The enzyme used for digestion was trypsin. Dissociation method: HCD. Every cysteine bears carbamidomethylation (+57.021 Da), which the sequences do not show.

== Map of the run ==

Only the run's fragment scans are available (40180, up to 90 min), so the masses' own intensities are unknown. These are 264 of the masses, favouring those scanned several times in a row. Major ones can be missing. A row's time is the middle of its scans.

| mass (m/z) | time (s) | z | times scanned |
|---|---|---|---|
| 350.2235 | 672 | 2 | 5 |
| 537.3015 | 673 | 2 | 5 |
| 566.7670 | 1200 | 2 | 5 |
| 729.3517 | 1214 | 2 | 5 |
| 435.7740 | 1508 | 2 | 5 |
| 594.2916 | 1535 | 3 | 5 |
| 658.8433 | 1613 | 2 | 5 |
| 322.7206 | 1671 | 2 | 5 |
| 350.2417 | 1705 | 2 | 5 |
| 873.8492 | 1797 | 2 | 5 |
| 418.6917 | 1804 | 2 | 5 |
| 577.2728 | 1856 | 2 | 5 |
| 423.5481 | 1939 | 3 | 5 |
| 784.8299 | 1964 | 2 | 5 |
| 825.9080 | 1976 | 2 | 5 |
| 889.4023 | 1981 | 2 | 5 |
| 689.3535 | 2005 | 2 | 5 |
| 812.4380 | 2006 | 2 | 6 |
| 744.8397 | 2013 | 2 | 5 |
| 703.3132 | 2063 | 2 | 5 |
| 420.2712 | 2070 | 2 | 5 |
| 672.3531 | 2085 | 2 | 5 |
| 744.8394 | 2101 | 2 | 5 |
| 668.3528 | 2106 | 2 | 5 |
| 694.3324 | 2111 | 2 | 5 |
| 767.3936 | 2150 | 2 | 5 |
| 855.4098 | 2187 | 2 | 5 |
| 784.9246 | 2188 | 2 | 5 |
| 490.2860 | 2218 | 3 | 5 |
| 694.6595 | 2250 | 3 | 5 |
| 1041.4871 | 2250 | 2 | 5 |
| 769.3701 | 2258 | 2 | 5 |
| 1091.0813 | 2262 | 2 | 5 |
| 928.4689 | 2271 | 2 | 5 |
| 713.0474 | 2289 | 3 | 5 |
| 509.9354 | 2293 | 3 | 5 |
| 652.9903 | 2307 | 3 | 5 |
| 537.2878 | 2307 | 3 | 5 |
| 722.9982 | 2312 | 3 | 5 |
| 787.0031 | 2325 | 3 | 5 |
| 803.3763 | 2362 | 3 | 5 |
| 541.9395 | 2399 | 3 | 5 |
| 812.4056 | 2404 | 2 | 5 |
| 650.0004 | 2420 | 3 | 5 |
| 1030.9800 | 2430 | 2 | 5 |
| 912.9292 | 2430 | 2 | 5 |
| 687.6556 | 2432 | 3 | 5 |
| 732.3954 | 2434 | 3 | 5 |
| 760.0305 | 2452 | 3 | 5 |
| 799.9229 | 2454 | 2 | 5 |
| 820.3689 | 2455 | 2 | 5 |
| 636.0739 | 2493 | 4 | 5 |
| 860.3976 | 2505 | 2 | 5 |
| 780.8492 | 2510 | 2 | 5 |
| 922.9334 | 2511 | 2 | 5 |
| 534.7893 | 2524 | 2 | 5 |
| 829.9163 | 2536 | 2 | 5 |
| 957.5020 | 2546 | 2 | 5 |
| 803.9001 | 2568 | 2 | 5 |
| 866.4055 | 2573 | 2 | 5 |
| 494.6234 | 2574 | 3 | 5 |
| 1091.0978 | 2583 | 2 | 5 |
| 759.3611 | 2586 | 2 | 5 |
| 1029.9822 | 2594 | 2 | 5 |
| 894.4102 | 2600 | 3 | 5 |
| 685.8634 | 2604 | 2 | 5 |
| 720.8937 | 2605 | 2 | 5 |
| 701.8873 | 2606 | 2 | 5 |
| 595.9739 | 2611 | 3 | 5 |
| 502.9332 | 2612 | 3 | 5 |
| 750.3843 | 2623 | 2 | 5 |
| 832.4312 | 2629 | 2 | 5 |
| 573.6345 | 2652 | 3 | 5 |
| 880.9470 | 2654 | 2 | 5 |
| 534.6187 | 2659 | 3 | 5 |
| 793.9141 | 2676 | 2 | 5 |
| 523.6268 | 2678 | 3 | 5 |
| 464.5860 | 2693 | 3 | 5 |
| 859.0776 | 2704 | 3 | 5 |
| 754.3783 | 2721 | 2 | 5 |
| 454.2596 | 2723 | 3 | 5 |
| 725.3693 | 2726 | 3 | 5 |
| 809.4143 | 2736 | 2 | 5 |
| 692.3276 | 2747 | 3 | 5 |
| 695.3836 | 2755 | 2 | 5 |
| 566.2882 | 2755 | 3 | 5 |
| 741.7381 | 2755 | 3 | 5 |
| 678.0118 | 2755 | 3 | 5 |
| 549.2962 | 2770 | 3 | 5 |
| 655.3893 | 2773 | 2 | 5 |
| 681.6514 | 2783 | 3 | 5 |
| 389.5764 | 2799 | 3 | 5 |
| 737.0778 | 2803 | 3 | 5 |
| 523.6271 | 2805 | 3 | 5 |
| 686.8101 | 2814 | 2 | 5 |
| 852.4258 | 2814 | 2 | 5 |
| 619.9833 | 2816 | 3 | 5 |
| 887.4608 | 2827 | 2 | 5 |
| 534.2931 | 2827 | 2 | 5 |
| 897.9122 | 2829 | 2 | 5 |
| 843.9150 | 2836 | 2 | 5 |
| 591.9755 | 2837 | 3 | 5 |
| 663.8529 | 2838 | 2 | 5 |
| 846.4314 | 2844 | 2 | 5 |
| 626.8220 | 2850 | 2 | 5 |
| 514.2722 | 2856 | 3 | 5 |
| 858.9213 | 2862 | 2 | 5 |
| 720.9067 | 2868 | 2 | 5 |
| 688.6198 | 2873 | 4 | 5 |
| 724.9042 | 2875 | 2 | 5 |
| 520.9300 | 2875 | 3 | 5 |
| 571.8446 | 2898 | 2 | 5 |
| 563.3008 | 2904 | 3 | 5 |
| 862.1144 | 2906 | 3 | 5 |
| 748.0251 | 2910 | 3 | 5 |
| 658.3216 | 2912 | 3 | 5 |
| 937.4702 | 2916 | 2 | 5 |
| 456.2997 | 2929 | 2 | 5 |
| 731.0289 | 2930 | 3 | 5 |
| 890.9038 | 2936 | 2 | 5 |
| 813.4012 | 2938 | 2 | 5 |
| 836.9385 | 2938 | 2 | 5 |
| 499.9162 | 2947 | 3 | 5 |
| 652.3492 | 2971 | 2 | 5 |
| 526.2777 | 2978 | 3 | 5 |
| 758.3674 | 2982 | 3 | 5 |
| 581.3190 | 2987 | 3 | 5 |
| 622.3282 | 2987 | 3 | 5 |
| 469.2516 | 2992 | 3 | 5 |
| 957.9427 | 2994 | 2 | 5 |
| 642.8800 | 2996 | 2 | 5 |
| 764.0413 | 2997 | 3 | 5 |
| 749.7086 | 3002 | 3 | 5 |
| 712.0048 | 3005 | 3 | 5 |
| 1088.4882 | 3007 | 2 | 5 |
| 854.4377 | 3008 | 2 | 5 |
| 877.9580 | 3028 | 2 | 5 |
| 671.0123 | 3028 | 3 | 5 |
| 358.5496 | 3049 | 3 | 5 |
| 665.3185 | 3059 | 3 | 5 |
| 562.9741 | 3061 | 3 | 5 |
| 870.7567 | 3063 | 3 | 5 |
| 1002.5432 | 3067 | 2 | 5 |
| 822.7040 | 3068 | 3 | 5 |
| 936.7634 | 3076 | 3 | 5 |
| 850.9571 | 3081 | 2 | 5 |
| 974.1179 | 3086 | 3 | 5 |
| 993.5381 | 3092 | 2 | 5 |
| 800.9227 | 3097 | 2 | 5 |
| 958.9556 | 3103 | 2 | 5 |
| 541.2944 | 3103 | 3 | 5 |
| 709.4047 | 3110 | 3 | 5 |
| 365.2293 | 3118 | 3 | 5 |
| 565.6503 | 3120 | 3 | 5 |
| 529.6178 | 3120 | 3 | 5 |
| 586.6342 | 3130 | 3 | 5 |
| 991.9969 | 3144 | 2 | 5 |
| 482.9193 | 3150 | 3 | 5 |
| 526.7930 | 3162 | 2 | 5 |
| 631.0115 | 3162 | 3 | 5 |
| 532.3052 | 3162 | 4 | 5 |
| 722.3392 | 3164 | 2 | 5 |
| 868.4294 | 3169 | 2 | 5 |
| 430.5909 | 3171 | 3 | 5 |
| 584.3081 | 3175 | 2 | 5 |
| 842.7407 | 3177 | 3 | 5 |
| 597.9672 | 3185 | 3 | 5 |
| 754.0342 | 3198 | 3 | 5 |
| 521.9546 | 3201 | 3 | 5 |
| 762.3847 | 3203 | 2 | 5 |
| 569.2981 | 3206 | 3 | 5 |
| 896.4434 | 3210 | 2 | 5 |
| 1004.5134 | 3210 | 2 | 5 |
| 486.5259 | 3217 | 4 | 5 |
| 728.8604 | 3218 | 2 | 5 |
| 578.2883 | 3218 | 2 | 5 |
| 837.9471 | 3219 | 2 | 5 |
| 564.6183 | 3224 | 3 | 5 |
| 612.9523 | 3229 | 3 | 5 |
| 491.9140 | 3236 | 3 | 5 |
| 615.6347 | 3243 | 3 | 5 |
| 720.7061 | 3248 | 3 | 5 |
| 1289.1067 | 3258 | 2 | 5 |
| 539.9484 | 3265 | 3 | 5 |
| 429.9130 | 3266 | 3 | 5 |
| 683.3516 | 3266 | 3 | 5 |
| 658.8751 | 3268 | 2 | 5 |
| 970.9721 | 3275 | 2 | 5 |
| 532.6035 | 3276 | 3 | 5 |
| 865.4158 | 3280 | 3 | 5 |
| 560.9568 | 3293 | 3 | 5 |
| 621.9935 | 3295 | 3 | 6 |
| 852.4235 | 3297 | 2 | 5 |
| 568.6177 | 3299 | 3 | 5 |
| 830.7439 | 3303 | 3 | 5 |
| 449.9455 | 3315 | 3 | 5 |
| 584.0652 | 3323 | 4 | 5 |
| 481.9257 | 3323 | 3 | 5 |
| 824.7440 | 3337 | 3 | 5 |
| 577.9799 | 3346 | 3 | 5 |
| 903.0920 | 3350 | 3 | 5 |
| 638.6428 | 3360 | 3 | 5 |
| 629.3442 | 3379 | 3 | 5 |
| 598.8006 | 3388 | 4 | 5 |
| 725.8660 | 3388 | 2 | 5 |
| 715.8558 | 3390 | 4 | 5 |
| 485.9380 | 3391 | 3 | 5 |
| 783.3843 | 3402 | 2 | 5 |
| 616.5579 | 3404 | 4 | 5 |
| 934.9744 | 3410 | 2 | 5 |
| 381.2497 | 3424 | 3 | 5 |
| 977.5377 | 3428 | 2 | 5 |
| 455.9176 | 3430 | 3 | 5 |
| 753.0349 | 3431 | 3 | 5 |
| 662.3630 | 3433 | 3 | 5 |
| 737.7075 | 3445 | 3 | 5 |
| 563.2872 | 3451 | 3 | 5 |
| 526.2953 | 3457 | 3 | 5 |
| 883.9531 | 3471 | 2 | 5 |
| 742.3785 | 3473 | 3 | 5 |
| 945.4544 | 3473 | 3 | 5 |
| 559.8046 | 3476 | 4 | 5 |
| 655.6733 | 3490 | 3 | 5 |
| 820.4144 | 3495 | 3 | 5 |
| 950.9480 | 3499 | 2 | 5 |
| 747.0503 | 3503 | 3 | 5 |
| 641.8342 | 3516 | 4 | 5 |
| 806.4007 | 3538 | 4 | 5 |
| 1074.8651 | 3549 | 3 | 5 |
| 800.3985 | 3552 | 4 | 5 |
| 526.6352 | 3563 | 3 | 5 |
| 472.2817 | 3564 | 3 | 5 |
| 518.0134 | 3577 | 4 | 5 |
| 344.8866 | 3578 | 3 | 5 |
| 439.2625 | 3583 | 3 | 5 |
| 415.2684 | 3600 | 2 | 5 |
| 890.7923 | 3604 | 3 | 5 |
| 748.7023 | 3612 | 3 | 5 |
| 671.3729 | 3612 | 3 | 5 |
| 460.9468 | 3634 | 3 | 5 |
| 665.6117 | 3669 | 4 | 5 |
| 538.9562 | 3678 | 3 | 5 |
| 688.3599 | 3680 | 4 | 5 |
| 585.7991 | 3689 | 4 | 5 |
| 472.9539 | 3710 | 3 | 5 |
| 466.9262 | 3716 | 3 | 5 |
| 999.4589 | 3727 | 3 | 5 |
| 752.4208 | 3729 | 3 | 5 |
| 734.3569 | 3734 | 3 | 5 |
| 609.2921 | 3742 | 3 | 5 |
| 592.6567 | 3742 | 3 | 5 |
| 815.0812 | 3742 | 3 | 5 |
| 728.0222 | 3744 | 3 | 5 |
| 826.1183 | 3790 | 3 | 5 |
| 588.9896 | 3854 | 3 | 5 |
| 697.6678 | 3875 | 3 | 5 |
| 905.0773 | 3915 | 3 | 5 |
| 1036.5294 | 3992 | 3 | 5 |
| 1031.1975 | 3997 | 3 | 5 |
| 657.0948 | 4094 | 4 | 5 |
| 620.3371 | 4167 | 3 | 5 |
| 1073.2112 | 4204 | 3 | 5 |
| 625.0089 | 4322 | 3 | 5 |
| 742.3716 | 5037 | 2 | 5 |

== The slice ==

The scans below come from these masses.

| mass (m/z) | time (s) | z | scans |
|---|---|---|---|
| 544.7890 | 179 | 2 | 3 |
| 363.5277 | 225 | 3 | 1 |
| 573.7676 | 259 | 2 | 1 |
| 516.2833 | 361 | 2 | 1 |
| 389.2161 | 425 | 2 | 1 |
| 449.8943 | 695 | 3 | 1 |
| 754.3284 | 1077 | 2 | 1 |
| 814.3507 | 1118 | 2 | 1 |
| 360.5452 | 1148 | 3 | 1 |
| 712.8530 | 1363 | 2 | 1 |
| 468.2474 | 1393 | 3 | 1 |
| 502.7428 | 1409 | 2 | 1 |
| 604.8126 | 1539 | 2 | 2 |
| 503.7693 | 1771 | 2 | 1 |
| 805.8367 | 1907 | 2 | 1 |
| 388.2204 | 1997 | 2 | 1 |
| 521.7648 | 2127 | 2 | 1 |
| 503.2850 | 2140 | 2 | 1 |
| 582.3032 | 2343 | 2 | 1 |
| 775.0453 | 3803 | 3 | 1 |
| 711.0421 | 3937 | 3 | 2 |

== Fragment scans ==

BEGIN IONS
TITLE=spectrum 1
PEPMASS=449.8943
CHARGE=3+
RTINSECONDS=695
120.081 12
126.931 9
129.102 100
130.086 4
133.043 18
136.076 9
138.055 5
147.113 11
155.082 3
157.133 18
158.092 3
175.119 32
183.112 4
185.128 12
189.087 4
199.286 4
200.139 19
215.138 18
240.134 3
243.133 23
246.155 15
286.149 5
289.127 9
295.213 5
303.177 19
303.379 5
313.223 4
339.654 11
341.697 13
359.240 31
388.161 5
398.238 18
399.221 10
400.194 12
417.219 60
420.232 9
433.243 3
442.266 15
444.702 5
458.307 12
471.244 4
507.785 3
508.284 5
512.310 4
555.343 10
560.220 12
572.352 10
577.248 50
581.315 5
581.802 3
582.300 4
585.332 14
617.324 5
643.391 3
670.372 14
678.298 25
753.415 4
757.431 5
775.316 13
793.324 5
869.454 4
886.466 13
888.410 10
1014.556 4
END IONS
Peptide: AKLELDTCNQR
Est. probability: 0.99
Fragment annotation:
C(cam) immonium 133.043
y1-NH3+ 158.092
y1+ 175.119
b2-NH3+ 183.112
b2+ 200.139
internal-LE-CO 215.138
internal-LE 243.133
y2-NH3+ 286.149
y4++ 289.127
b3-H2O+ 295.213
y2+ 303.177
b3+ 313.223
y5++ 339.654
y6-H2O++ 388.161
y3-NH3+ 400.194
y3+ 417.219
b4+ 442.266
y7-H2O++ 444.702
internal-LELD 471.244
y4-NH3+ 560.220
y4+ 577.248
b6+ 670.372
y5+ 678.298
b7-H2O+ 753.415
y6-H2O+ 775.316
y6+ 793.324

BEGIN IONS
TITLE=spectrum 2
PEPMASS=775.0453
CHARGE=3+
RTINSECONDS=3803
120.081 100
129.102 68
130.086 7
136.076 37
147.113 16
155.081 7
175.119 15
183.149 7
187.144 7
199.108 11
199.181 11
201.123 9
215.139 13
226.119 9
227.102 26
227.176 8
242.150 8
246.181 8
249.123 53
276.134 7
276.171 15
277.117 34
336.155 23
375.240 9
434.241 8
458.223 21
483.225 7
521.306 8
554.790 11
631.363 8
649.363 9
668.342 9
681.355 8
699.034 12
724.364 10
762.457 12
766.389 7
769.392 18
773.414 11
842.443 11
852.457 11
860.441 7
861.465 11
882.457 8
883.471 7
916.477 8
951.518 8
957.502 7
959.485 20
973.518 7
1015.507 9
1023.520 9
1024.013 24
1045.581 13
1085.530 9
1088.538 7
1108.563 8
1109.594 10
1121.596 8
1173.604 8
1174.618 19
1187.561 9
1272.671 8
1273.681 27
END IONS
Peptide: FEESFSN[Deamidated]EDKTFVIQFQVK
Est. probability: 0.80
Fragment annotation:
F immonium 120.081
y1-H2O+ 129.102
y1-NH3+ 130.086
y1+ 147.113
y2+ 246.181
a2+ 249.123
b2+ 277.117
y4+ 521.306
y5+ 649.363
y6+ 762.457
y14++ 842.443
y16++ 959.485
y17-NH3++ 1015.507
y17++ 1024.013
y18++ 1088.538

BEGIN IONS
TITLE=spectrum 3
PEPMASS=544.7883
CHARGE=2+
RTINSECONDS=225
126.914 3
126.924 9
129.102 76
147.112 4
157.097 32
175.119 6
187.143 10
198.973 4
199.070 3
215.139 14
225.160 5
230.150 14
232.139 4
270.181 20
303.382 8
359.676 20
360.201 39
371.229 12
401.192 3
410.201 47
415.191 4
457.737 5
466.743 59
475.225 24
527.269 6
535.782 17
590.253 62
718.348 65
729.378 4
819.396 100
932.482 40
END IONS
Peptide: GVLTKDDQGR
Est. probability: 0.99
Fragment annotation:
a2+ 129.102
b2+ 157.097
y1+ 175.119
internal-LT-CO 187.143
internal-LT 215.139
internal-TK 230.150
y2+ 232.139
b3+ 270.181
y6++ 359.676
y3+ 360.201
b4+ 371.229
y7-H2O++ 401.192
y7++ 410.201
b9++ 457.737
y8++ 466.743
y4+ 475.225
p-H2O++ 535.782
y5+ 590.253
y6+ 718.348
b7+ 729.378
y7+ 819.396
y8+ 932.482

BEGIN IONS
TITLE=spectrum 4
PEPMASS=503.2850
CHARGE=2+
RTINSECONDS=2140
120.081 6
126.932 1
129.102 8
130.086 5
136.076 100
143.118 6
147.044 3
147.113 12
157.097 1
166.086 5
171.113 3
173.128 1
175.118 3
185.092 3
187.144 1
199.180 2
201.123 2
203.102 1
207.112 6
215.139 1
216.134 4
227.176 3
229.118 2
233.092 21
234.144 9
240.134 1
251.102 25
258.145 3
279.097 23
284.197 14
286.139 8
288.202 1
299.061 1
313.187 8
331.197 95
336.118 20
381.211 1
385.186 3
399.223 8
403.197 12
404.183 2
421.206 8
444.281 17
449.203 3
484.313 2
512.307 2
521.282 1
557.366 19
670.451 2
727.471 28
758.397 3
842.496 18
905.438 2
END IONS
Peptide: YDGILLPSK
Est. probability: 0.99
Fragment annotation:
y1-H2O+ 129.102
y1-NH3+ 130.086
Y immonium 136.076
internal-GI-CO 143.118
y1+ 147.113
internal-PS-CO 157.097
internal-GI 171.113
internal-PS 185.092
internal-IL-CO 199.180
y2-H2O+ 216.134
internal-IL 227.176
y2+ 234.144
a2+ 251.102
b2+ 279.097
internal-GIL 284.197
internal-DGI 286.139
y3-H2O+ 313.187
y3+ 331.197
b3+ 336.118
internal-DGIL 399.223
a4+ 421.206
y4+ 444.281
b4+ 449.203
y5+ 557.366
y6+ 670.451
y7+ 727.471
y8+ 842.496

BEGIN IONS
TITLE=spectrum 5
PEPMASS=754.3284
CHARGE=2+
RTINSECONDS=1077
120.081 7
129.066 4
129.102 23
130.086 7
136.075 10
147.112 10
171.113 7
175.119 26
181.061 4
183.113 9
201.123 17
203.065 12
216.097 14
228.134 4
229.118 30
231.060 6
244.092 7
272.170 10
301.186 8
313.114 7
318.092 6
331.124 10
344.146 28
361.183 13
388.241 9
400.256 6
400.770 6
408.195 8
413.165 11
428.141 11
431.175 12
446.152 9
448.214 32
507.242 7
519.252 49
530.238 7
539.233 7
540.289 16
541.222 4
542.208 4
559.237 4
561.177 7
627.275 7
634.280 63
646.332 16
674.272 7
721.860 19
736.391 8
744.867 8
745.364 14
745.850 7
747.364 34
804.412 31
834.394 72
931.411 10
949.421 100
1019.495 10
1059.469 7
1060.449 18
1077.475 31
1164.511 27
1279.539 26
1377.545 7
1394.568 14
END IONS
Peptide: LDDSQDSLDASGER
Est. probability: 0.99
Fragment annotation:
y1+ 175.119
a2+ 201.123
internal-DS 203.065
internal-SQ 216.097
b2+ 229.118
internal-DD 231.060
internal-QD 244.092
internal-DSQ-H2O 313.114
internal-DDS 318.092
internal-DSQ 331.124
b3+ 344.146
y3+ 361.183
b4-H2O+ 413.165
b4+ 431.175
internal-DDSQ 446.152
y4+ 448.214
y5+ 519.252
y10-H2O++ 530.238
b5-H2O+ 541.222
b5-NH3+ 542.208
b5+ 559.237
y6+ 634.280
y7+ 747.364
y8+ 834.394
y9-H2O+ 931.411
y9+ 949.421
y10-H2O+ 1059.469
b10+ 1060.449
y10+ 1077.475
y11+ 1164.511
y12+ 1279.539
y13-NH3+ 1377.545
y13+ 1394.568

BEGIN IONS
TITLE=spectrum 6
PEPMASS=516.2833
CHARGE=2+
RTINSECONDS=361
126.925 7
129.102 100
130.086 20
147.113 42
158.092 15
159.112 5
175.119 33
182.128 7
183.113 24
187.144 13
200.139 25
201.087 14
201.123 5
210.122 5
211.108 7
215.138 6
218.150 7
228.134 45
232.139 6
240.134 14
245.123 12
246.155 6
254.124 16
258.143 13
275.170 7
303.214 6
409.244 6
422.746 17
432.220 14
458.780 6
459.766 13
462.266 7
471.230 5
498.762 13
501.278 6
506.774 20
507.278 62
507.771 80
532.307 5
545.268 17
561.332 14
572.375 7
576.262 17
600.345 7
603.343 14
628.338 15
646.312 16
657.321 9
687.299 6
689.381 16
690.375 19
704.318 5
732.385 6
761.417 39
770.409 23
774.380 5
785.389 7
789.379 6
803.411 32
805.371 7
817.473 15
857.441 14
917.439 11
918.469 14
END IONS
Peptide: NRAEVSLSR
Est. probability: 0.99
Fragment annotation:
y1-NH3+ 158.092
y1+ 175.119
y2-NH3+ 245.123
b2-NH3+ 254.124
y4+ 462.266
b4+ 471.230
p-H2O++ 507.278
p-NH3++ 507.771
y5+ 561.332
b6+ 657.321
y6+ 690.375
y7+ 761.417
b7+ 770.409
b8+ 857.441

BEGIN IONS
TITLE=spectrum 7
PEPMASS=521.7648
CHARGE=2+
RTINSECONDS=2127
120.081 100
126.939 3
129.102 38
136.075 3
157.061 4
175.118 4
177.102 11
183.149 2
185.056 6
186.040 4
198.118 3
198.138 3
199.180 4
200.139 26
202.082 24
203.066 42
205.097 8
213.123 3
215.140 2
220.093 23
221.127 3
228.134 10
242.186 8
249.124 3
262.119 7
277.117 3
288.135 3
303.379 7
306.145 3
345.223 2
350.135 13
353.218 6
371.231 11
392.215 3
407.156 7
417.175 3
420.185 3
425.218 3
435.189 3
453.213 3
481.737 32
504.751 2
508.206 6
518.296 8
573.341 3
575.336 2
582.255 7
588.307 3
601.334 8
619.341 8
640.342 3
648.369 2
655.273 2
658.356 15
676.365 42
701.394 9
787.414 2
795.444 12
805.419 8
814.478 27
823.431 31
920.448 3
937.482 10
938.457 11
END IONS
Peptide: KLEFTGFNS
Est. probability: 0.99
Fragment annotation:
F immonium 120.081
internal-GF-CO 177.102
y2-H2O+ 202.082
y2-NH3+ 203.066
internal-GF 205.097
y2+ 220.093
internal-FT-CO 221.127
b2+ 242.186
internal-FT 249.124
internal-FN 262.119
internal-EF 277.117
internal-FTG-H2O 288.135
internal-FTG 306.145
y3-NH3+ 350.135
b3-H2O+ 353.218
b3+ 371.231
y4-NH3+ 407.156
internal-TGFN 420.185
internal-EFTG 435.189
internal-FTGF 453.213
y5-NH3+ 508.206
b4+ 518.296
b5-H2O+ 601.334
b5+ 619.341
a6+ 648.369
y6-NH3+ 655.273
b6-H2O+ 658.356
b6+ 676.365
a7+ 795.444
b7-H2O+ 805.419
b7+ 823.431
b8-NH3+ 920.448
b8+ 937.482

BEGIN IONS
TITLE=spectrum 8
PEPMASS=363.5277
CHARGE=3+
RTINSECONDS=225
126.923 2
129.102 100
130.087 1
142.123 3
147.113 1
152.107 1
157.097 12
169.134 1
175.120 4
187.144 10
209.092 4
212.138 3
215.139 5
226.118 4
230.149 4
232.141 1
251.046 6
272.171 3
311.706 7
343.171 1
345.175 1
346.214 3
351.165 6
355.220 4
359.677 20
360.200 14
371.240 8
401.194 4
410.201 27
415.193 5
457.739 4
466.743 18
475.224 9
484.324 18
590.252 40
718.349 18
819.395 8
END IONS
The same neutral mass as scan 3, at another charge and at about the same time. Shared peaks include that scan's y3+, y4+, y5+, y6+, y6++, y7+, y7++ and y8++.
Peptide: GVLTKDDQGR
Est. probability: 0.99
Fragment annotation:
a2+ 129.102
b2+ 157.097
y1+ 175.120
internal-LT-CO 187.144
internal-TK-H2O 212.138
internal-LT 215.139
internal-TK 230.149
y2+ 232.141
y3-NH3+ 343.171
internal-TKD 345.175
y6-NH3++ 351.165
y6++ 359.677
y3+ 360.200
y7-H2O++ 401.194
y7++ 410.201
y8++ 466.743
y4+ 475.224
y5+ 590.252
y6+ 718.349
y7+ 819.395

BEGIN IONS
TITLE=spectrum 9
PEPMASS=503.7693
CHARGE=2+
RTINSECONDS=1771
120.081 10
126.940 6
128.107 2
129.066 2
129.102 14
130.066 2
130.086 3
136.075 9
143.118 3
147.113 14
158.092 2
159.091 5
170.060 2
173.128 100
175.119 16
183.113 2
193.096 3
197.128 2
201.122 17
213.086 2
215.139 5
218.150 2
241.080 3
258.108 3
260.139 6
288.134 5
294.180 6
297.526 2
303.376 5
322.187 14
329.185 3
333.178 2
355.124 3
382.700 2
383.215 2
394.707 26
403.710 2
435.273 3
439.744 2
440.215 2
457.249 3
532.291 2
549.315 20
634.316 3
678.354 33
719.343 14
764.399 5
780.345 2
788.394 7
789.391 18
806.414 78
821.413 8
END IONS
Peptide: SIQENLFR
Est. probability: 0.99
Fragment annotation:
F immonium 120.081
y1-NH3+ 158.092
a2+ 173.128
y1+ 175.119
b2-H2O+ 183.113
b2+ 201.122
internal-QE 258.108
y2+ 322.187
b3+ 329.185
y6-H2O++ 394.707
y6++ 403.710
y3+ 435.273
b4-H2O+ 440.215
y4-NH3+ 532.291
y4+ 549.315
y5+ 678.354
y6-H2O+ 788.394
y6-NH3+ 789.391
y6+ 806.414

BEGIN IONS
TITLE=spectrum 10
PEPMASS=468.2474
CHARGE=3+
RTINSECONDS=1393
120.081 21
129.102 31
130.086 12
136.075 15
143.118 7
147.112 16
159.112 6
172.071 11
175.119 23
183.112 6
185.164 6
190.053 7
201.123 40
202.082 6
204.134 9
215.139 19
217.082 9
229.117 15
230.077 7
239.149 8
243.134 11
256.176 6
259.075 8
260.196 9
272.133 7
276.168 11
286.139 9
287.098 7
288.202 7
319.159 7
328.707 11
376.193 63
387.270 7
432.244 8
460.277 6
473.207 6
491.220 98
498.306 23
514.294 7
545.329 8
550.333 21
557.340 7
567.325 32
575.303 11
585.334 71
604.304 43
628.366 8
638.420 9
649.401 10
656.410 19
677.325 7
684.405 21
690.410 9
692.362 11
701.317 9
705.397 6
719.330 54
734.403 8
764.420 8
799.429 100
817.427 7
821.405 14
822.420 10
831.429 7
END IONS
Peptide: VRIESVDLDSNR
Est. probability: 0.99
Fragment annotation:
b2-NH3++ 120.081
y1+ 175.119
internal-DL-CO 201.123
internal-SN 202.082
internal-IE-CO 215.139
internal-ES 217.082
internal-DL 229.117
b2-NH3+ 239.149
internal-IE 243.134
b2+ 256.176
y2-NH3+ 272.133
y3+ 376.193
y4-H2O+ 473.207
y4+ 491.220
b4+ 498.306
a5+ 557.340
b5-H2O+ 567.325
b5+ 585.334
y5+ 604.304
a6+ 656.410
b6+ 684.405
y6-H2O+ 701.317
y6+ 719.330
b7+ 799.429

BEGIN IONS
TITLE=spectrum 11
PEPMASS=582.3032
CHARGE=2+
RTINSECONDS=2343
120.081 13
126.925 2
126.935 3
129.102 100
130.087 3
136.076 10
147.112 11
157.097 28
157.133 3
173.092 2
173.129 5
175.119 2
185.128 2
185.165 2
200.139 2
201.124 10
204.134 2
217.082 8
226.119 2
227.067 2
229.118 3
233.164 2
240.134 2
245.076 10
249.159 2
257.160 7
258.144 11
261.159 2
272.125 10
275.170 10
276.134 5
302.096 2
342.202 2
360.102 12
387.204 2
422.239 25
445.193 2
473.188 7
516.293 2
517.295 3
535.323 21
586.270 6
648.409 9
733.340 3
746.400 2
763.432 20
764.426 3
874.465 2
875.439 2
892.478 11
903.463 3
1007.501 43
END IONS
Peptide: GVDEDILFQK
Est. probability: 0.99
Fragment annotation:
F immonium 120.081
a2+ 129.102
y1-NH3+ 130.087
y1+ 147.112
b2+ 157.097
internal-DI-CO 201.124
internal-DE-CO 217.082
internal-DE-H2O 227.067
internal-DI 229.118
internal-LF-CO 233.164
internal-DE 245.076
y2-H2O+ 257.160
y2-NH3+ 258.144
internal-LF 261.159
b3+ 272.125
y2+ 275.170
internal-FQ 276.134
internal-DIL 342.202
internal-DED 360.102
y3+ 422.239
internal-DEDI 473.188
y4+ 535.323
y5+ 648.409
y6-NH3+ 746.400
y6+ 763.432
y7-H2O+ 874.465
y7-NH3+ 875.439
y7+ 892.478
y8+ 1007.501

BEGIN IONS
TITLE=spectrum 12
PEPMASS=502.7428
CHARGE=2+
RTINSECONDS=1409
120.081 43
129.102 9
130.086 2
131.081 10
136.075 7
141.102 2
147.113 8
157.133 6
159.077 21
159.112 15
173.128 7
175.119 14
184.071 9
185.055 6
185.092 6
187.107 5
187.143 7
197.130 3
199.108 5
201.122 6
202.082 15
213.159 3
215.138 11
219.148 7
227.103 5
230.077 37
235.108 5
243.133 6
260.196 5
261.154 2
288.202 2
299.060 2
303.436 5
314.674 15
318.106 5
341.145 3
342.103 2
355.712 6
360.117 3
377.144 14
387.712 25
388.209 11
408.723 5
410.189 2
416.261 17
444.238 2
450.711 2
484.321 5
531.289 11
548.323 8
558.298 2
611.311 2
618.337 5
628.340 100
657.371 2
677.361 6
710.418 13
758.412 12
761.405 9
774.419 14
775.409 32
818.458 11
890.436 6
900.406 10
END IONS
Peptide: NDFPDQIR
Est. probability: 0.99
Fragment annotation:
F immonium 120.081
y1+ 175.119
a2+ 202.082
b2+ 230.077
y2+ 288.202
y5++ 314.674
internal-PDQ 341.145
b3-NH3+ 360.117
b3+ 377.144
y6++ 388.209
y3+ 416.261
y4+ 531.289
y5-NH3+ 611.311
y5+ 628.340
y6+ 775.409
y7+ 890.436

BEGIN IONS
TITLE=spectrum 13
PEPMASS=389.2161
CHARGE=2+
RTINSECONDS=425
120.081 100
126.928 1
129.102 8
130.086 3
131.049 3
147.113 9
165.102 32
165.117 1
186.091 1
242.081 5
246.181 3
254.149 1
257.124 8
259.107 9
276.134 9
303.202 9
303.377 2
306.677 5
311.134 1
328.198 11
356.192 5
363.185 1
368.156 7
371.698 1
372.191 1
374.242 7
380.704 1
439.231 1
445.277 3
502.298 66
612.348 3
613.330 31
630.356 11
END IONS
Peptide: FQGAAGVK
Est. probability: 0.99
Fragment annotation:
F immonium 120.081
y1-H2O+ 129.102
y1-NH3+ 130.086
y1+ 147.113
y2+ 246.181
internal-QGA 257.124
b2-NH3+ 259.107
b2+ 276.134
y3+ 303.202
y4+ 374.242
p-NH3++ 380.704
y5+ 445.277
y6+ 502.298
y7-NH3+ 613.330
y7+ 630.356

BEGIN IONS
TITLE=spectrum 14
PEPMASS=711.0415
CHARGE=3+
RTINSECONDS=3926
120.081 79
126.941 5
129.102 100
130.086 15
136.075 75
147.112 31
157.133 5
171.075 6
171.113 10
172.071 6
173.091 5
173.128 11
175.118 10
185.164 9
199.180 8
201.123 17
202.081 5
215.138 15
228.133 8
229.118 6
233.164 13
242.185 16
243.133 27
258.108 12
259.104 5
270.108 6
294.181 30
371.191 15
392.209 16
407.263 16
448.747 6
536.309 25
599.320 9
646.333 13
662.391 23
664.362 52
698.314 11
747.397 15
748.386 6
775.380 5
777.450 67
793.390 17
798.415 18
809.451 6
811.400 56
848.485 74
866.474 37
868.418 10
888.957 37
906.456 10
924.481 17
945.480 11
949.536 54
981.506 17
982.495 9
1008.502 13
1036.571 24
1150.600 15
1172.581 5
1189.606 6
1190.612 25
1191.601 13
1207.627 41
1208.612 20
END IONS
Peptide: LKM[Oxidation]SSTFIGNSTAIQELFK
Est. probability: 0.99
Fragment annotation:
F immonium 120.081
y1-H2O+ 129.102
y1-NH3+ 130.086
y1+ 147.112
internal-IG 171.113
internal-GN 172.071
internal-TA 173.091
internal-NS 202.081
internal-EL-CO 215.138
b2+ 242.185
internal-EL 243.133
internal-QE 258.108
internal-GNS 259.104
y2+ 294.181
internal-IQE 371.191
y3+ 407.263
y4+ 536.309
y5+ 664.362
b7-CH4SO+ 747.397
y6+ 777.450
b7-H2O+ 793.390
b15++ 798.415
b7+ 811.400
y7+ 848.485
b8+ 924.481
y17++ 945.480
y8+ 949.536
b9+ 981.506
y9+ 1036.571
y10+ 1150.600
y11-H2O+ 1189.606
y11-NH3+ 1190.612
y11+ 1207.627

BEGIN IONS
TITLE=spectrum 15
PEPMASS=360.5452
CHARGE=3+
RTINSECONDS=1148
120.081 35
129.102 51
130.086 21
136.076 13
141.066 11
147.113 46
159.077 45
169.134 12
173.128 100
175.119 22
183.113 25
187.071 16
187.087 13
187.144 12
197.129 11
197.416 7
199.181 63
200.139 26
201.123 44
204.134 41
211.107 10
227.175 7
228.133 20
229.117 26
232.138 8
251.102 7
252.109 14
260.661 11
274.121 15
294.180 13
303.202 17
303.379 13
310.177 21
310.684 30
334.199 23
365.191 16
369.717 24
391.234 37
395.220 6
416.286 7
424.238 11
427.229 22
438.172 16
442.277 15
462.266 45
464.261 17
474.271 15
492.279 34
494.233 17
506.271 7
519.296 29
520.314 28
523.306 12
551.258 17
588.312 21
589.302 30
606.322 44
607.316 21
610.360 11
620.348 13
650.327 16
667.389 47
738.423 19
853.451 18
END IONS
Peptide: ILDAGGHIVGK
Est. probability: 0.99
Fragment annotation:
y1-H2O+ 129.102
y1-NH3+ 130.086
y1+ 147.113
a2+ 199.181
y2+ 204.134
b2+ 227.175
internal-GGH 252.109
y3+ 303.202
y7++ 334.199
internal-GGHI 365.191
y8++ 369.717
y4+ 416.286
y9++ 427.229
y6+ 610.360
y7+ 667.389
y8+ 738.423
y9+ 853.451

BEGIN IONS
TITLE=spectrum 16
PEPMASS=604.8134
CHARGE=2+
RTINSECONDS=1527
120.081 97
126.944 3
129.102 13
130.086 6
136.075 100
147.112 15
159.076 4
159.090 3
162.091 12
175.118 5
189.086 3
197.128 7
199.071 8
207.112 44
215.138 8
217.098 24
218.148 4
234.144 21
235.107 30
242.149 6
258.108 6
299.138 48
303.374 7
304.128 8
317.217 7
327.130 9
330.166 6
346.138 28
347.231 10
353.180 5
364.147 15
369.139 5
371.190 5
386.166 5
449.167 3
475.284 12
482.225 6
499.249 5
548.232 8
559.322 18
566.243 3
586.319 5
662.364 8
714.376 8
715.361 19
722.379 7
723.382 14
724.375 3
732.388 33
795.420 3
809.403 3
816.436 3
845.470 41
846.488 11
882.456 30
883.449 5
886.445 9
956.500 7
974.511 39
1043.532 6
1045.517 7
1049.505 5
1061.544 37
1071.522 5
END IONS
Peptide: FSELQEQLSK
Est. probability: 0.99
Fragment annotation:
F immonium 120.081
y1-H2O+ 129.102
y1-NH3+ 130.086
y1+ 147.112
a2+ 207.112
b2-H2O+ 217.098
y2+ 234.144
b2+ 235.107
internal-LQ 242.149
internal-QE 258.108
internal-SEL 330.166
b3-H2O+ 346.138
y3+ 347.231
internal-ELQ-H2O 353.180
b3+ 364.147
internal-ELQ 371.190
internal-QEQ 386.166
y4+ 475.284
internal-LQEQ 499.249
y5-H2O+ 586.319
y6-H2O+ 714.376
y6-NH3+ 715.361
y6+ 732.388
y7+ 845.470
y8-H2O+ 956.500
y8+ 974.511
y9-H2O+ 1043.532
y9+ 1061.544

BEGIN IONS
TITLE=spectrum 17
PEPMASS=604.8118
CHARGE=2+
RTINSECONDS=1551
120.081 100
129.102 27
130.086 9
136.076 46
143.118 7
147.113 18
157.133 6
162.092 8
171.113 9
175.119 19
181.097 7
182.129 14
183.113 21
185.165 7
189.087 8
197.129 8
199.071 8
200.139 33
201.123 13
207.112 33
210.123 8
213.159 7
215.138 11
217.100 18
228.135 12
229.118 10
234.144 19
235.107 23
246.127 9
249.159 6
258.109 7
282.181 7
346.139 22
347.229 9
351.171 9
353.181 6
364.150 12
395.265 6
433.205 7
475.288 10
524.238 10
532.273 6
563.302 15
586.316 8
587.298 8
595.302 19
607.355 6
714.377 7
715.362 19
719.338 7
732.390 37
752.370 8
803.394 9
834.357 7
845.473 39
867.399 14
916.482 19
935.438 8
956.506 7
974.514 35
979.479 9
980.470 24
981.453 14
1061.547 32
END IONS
Same precursor as scan 16 and at about the same time. The peaks in common include scan 16's y1+, y2+, y3+, y4+, y6+, y7+, y8+ and y9+.
Peptide: FSELQEQLSK
Est. probability: 0.99
Fragment annotation:
F immonium 120.081
y1-H2O+ 129.102
y1-NH3+ 130.086
y1+ 147.113
internal-LS-H2O 183.113
internal-LS 201.123
a2+ 207.112
b2-H2O+ 217.100
y2+ 234.144
b2+ 235.107
internal-QE 258.109
b3-H2O+ 346.139
y3+ 347.229
b3+ 364.150
y4+ 475.288
y5-H2O+ 586.316
y5-NH3+ 587.298
y6-H2O+ 714.377
y6-NH3+ 715.362
y6+ 732.390
y7+ 845.473
y8-H2O+ 956.506
y8+ 974.514
y9+ 1061.547

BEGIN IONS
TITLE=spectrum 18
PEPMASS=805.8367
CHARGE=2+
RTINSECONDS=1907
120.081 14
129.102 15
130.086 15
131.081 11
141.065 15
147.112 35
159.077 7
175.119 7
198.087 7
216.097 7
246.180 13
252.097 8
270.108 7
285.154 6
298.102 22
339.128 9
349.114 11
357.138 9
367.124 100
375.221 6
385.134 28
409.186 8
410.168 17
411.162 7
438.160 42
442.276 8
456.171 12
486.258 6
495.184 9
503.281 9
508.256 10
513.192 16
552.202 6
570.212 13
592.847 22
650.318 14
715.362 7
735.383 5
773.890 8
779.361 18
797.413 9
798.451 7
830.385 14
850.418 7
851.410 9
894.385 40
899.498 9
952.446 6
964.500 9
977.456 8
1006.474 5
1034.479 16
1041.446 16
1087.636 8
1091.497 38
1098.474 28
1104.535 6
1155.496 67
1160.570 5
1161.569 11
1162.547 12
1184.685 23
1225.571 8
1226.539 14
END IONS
Peptide: [Gln->pyro-Glu]-QDASAGGFDEM[Oxidation]QEVK
Est. probability: 0.99
Fragment annotation:
F immonium 120.081
y1-H2O+ 129.102
y1-NH3+ 130.086
internal-AS-CO 131.081
internal-AS-H2O 141.065
y1+ 147.112
internal-AS 159.077
internal-SAG-H2O 198.087
internal-SAG 216.097
y2+ 246.180
a3+ 270.108
b3+ 298.102
a4+ 357.138
b4-H2O+ 367.124
y3+ 375.221
b4+ 385.134
b5-H2O+ 438.160
b5+ 456.171
y4-NH3+ 486.258
b6-H2O+ 495.184
y4+ 503.281
b6+ 513.192
b7-H2O+ 552.202
b7+ 570.212
y5+ 650.318
y6-CH4SO+ 715.362
y6+ 779.361
y7-CH4SO+ 830.385
y7+ 894.385
y8-CH4SO+ 977.456
y9-CH4SO+ 1034.479
y8+ 1041.446
y10-CH4SO+ 1091.497
y9+ 1098.474
y10+ 1155.496
y11+ 1226.539
Further peaks fit a co-eluting peptide: IGNTGGM[Oxidation]LDNIVM[Oxidation]SR, charge 2, m/z 805.39; its peaks: y1+ 175.119, b3+ 285.154, y3+ 409.186, y4+ 508.256, y6+ 735.383

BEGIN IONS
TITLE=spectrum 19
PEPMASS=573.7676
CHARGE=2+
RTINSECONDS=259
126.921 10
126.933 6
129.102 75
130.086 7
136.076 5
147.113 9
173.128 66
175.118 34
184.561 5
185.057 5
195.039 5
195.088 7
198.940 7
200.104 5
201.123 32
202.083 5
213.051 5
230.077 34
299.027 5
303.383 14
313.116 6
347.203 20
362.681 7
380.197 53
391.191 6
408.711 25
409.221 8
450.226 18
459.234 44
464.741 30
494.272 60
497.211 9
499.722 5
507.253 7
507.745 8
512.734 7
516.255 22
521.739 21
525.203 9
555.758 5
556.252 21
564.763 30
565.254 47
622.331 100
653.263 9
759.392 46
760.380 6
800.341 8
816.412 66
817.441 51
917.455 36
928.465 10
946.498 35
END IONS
Peptide: DNTGHQFATR
Est. probability: 0.99
Fragment annotation:
y1+ 175.118
internal-GH 195.088
a2+ 202.083
b2-NH3+ 213.051
b2+ 230.077
b3-H2O+ 313.116
y3+ 347.203
y6++ 380.197
y7++ 408.711
y8-H2O++ 450.226
y8++ 459.234
y4+ 494.272
a5+ 497.211
y9-H2O++ 507.253
y9-NH3++ 507.745
y9++ 516.255
b5+ 525.203
p-H2O++ 564.763
p-NH3++ 565.254
y5+ 622.331
b6+ 653.263
y6+ 759.392
b7+ 800.341
y7+ 816.412
y8+ 917.455

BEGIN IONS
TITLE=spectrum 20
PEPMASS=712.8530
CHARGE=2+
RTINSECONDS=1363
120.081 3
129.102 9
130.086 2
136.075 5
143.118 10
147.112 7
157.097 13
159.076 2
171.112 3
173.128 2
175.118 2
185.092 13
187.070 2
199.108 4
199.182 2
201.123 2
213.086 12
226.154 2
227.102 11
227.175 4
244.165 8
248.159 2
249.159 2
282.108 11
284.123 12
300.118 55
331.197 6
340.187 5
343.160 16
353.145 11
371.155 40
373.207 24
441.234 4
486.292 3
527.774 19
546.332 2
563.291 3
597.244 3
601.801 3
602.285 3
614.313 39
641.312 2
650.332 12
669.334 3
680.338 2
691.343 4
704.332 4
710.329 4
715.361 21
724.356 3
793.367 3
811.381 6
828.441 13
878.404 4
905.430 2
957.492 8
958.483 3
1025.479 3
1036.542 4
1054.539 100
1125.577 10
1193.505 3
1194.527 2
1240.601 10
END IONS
Peptide: SPDAPEITPGESPK
Est. probability: 0.90
Fragment annotation:
y1-H2O+ 129.102
y1-NH3+ 130.086
y1+ 147.112
a2+ 157.097
internal-DA-CO 159.076
internal-TP-CO 171.112
b2+ 185.092
internal-DA 187.070
internal-TP 199.108
internal-PD 213.086
y2-H2O+ 226.154
internal-PE 227.102
y2+ 244.165
b3-H2O+ 282.108
internal-PDA 284.123
b3+ 300.118
y3+ 331.197
internal-PEI 340.187
a4+ 343.160
b4-H2O+ 353.145
b4+ 371.155
internal-PEIT 441.234
y10++ 527.774
y11++ 563.291
b6+ 597.244
y6+ 614.313
y13++ 669.334
p-NH3++ 704.332
b7+ 710.329
y7+ 715.361
b8-H2O+ 793.367
b8+ 811.381
y8+ 828.441
y9+ 957.492
y10+ 1054.539
y11+ 1125.577
y12+ 1240.601

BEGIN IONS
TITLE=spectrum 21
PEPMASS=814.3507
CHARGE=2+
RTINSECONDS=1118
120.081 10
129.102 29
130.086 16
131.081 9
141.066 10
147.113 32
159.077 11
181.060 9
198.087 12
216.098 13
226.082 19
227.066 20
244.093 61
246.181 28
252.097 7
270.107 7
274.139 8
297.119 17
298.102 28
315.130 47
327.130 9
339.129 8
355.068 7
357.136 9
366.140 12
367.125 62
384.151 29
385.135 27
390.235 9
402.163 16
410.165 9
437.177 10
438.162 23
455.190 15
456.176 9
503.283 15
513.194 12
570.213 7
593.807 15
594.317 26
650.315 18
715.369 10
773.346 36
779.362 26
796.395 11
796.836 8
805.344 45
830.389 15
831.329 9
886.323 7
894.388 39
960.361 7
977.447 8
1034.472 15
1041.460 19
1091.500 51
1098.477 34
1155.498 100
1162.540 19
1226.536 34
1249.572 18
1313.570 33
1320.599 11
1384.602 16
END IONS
Against scan 18, this peptide measures about 17.03 Da heavier. The peaks in common include that scan's y4+, y5+, y6+, y7+, y8+, y9+, y10+ and y11+. Moved by the same mass: scan 18's b3+ to 315.130, b4+ to 402.163.
Peptide: QDASAGGFDEM[Oxidation]QEVK
Est. probability: 0.99
Fragment annotation:
F immonium 120.081
y1-H2O+ 129.102
y1-NH3+ 130.086
internal-AS-CO 131.081
internal-AS-H2O 141.066
y1+ 147.113
internal-AS 159.077
a2+ 216.098
b2-H2O+ 226.082
b2-NH3+ 227.066
b2+ 244.093
y2+ 246.181
b3-H2O+ 297.119
b3-NH3+ 298.102
b3+ 315.130
b4-H2O+ 384.151
b4-NH3+ 385.135
b4+ 402.163
b5-H2O+ 455.190
b5-NH3+ 456.176
y4+ 503.283
b6-NH3+ 513.194
b7-NH3+ 570.213
y5+ 650.315
y6+ 779.362
p-H2O++ 805.344
y7-CH4SO+ 830.389
b9-H2O+ 831.329
y7+ 894.388
b10-H2O+ 960.361
y9-CH4SO+ 1034.472
y8+ 1041.460
y10-CH4SO+ 1091.500
y9+ 1098.477
y10+ 1155.498
y11-CH4SO+ 1162.540
y11+ 1226.536
y12-CH4SO+ 1249.572
y12+ 1313.570
y13-CH4SO+ 1320.599
y13+ 1384.602

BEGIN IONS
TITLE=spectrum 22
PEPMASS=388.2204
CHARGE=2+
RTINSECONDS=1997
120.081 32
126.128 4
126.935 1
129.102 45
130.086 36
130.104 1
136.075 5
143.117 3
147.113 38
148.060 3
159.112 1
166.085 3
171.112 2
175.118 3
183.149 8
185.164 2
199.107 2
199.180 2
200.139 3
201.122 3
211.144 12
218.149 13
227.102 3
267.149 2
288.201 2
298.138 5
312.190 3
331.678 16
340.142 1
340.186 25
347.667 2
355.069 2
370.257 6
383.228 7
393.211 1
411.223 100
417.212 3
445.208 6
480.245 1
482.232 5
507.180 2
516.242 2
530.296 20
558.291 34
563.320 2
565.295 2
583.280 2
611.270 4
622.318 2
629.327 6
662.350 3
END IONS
Peptide: none found

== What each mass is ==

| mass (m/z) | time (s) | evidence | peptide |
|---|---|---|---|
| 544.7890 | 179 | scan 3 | GVLTKDDQGR |
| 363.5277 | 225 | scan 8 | GVLTKDDQGR |
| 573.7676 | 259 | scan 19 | DNTGHQFATR |
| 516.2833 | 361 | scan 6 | NRAEVSLSR |
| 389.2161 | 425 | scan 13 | FQGAAGVK |
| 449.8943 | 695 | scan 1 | AKLELDTCNQR |
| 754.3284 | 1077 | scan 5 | LDDSQDSLDASGER |
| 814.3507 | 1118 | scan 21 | QDASAGGFDEM[Oxidation]QEVK |
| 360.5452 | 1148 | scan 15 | ILDAGGHIVGK |
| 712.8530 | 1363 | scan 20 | SPDAPEITPGESPK |
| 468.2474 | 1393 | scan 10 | VRIESVDLDSNR |
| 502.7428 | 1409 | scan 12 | NDFPDQIR |
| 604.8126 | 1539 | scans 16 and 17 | FSELQEQLSK |
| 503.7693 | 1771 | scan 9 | SIQENLFR |
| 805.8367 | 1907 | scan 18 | [Gln->pyro-Glu]-QDASAGGFDEM[Oxidation]QEVK |
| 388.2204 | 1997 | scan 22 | unlabelled |
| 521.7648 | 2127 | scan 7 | KLEFTGFNS |
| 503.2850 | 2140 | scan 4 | YDGILLPSK |
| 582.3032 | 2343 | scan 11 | GVDEDILFQK |
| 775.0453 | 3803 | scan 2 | FEESFSN[Deamidated]EDKTFVIQFQVK (uncertain) |
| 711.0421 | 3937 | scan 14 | LKM[Oxidation]SSTFIGNSTAIQELFK |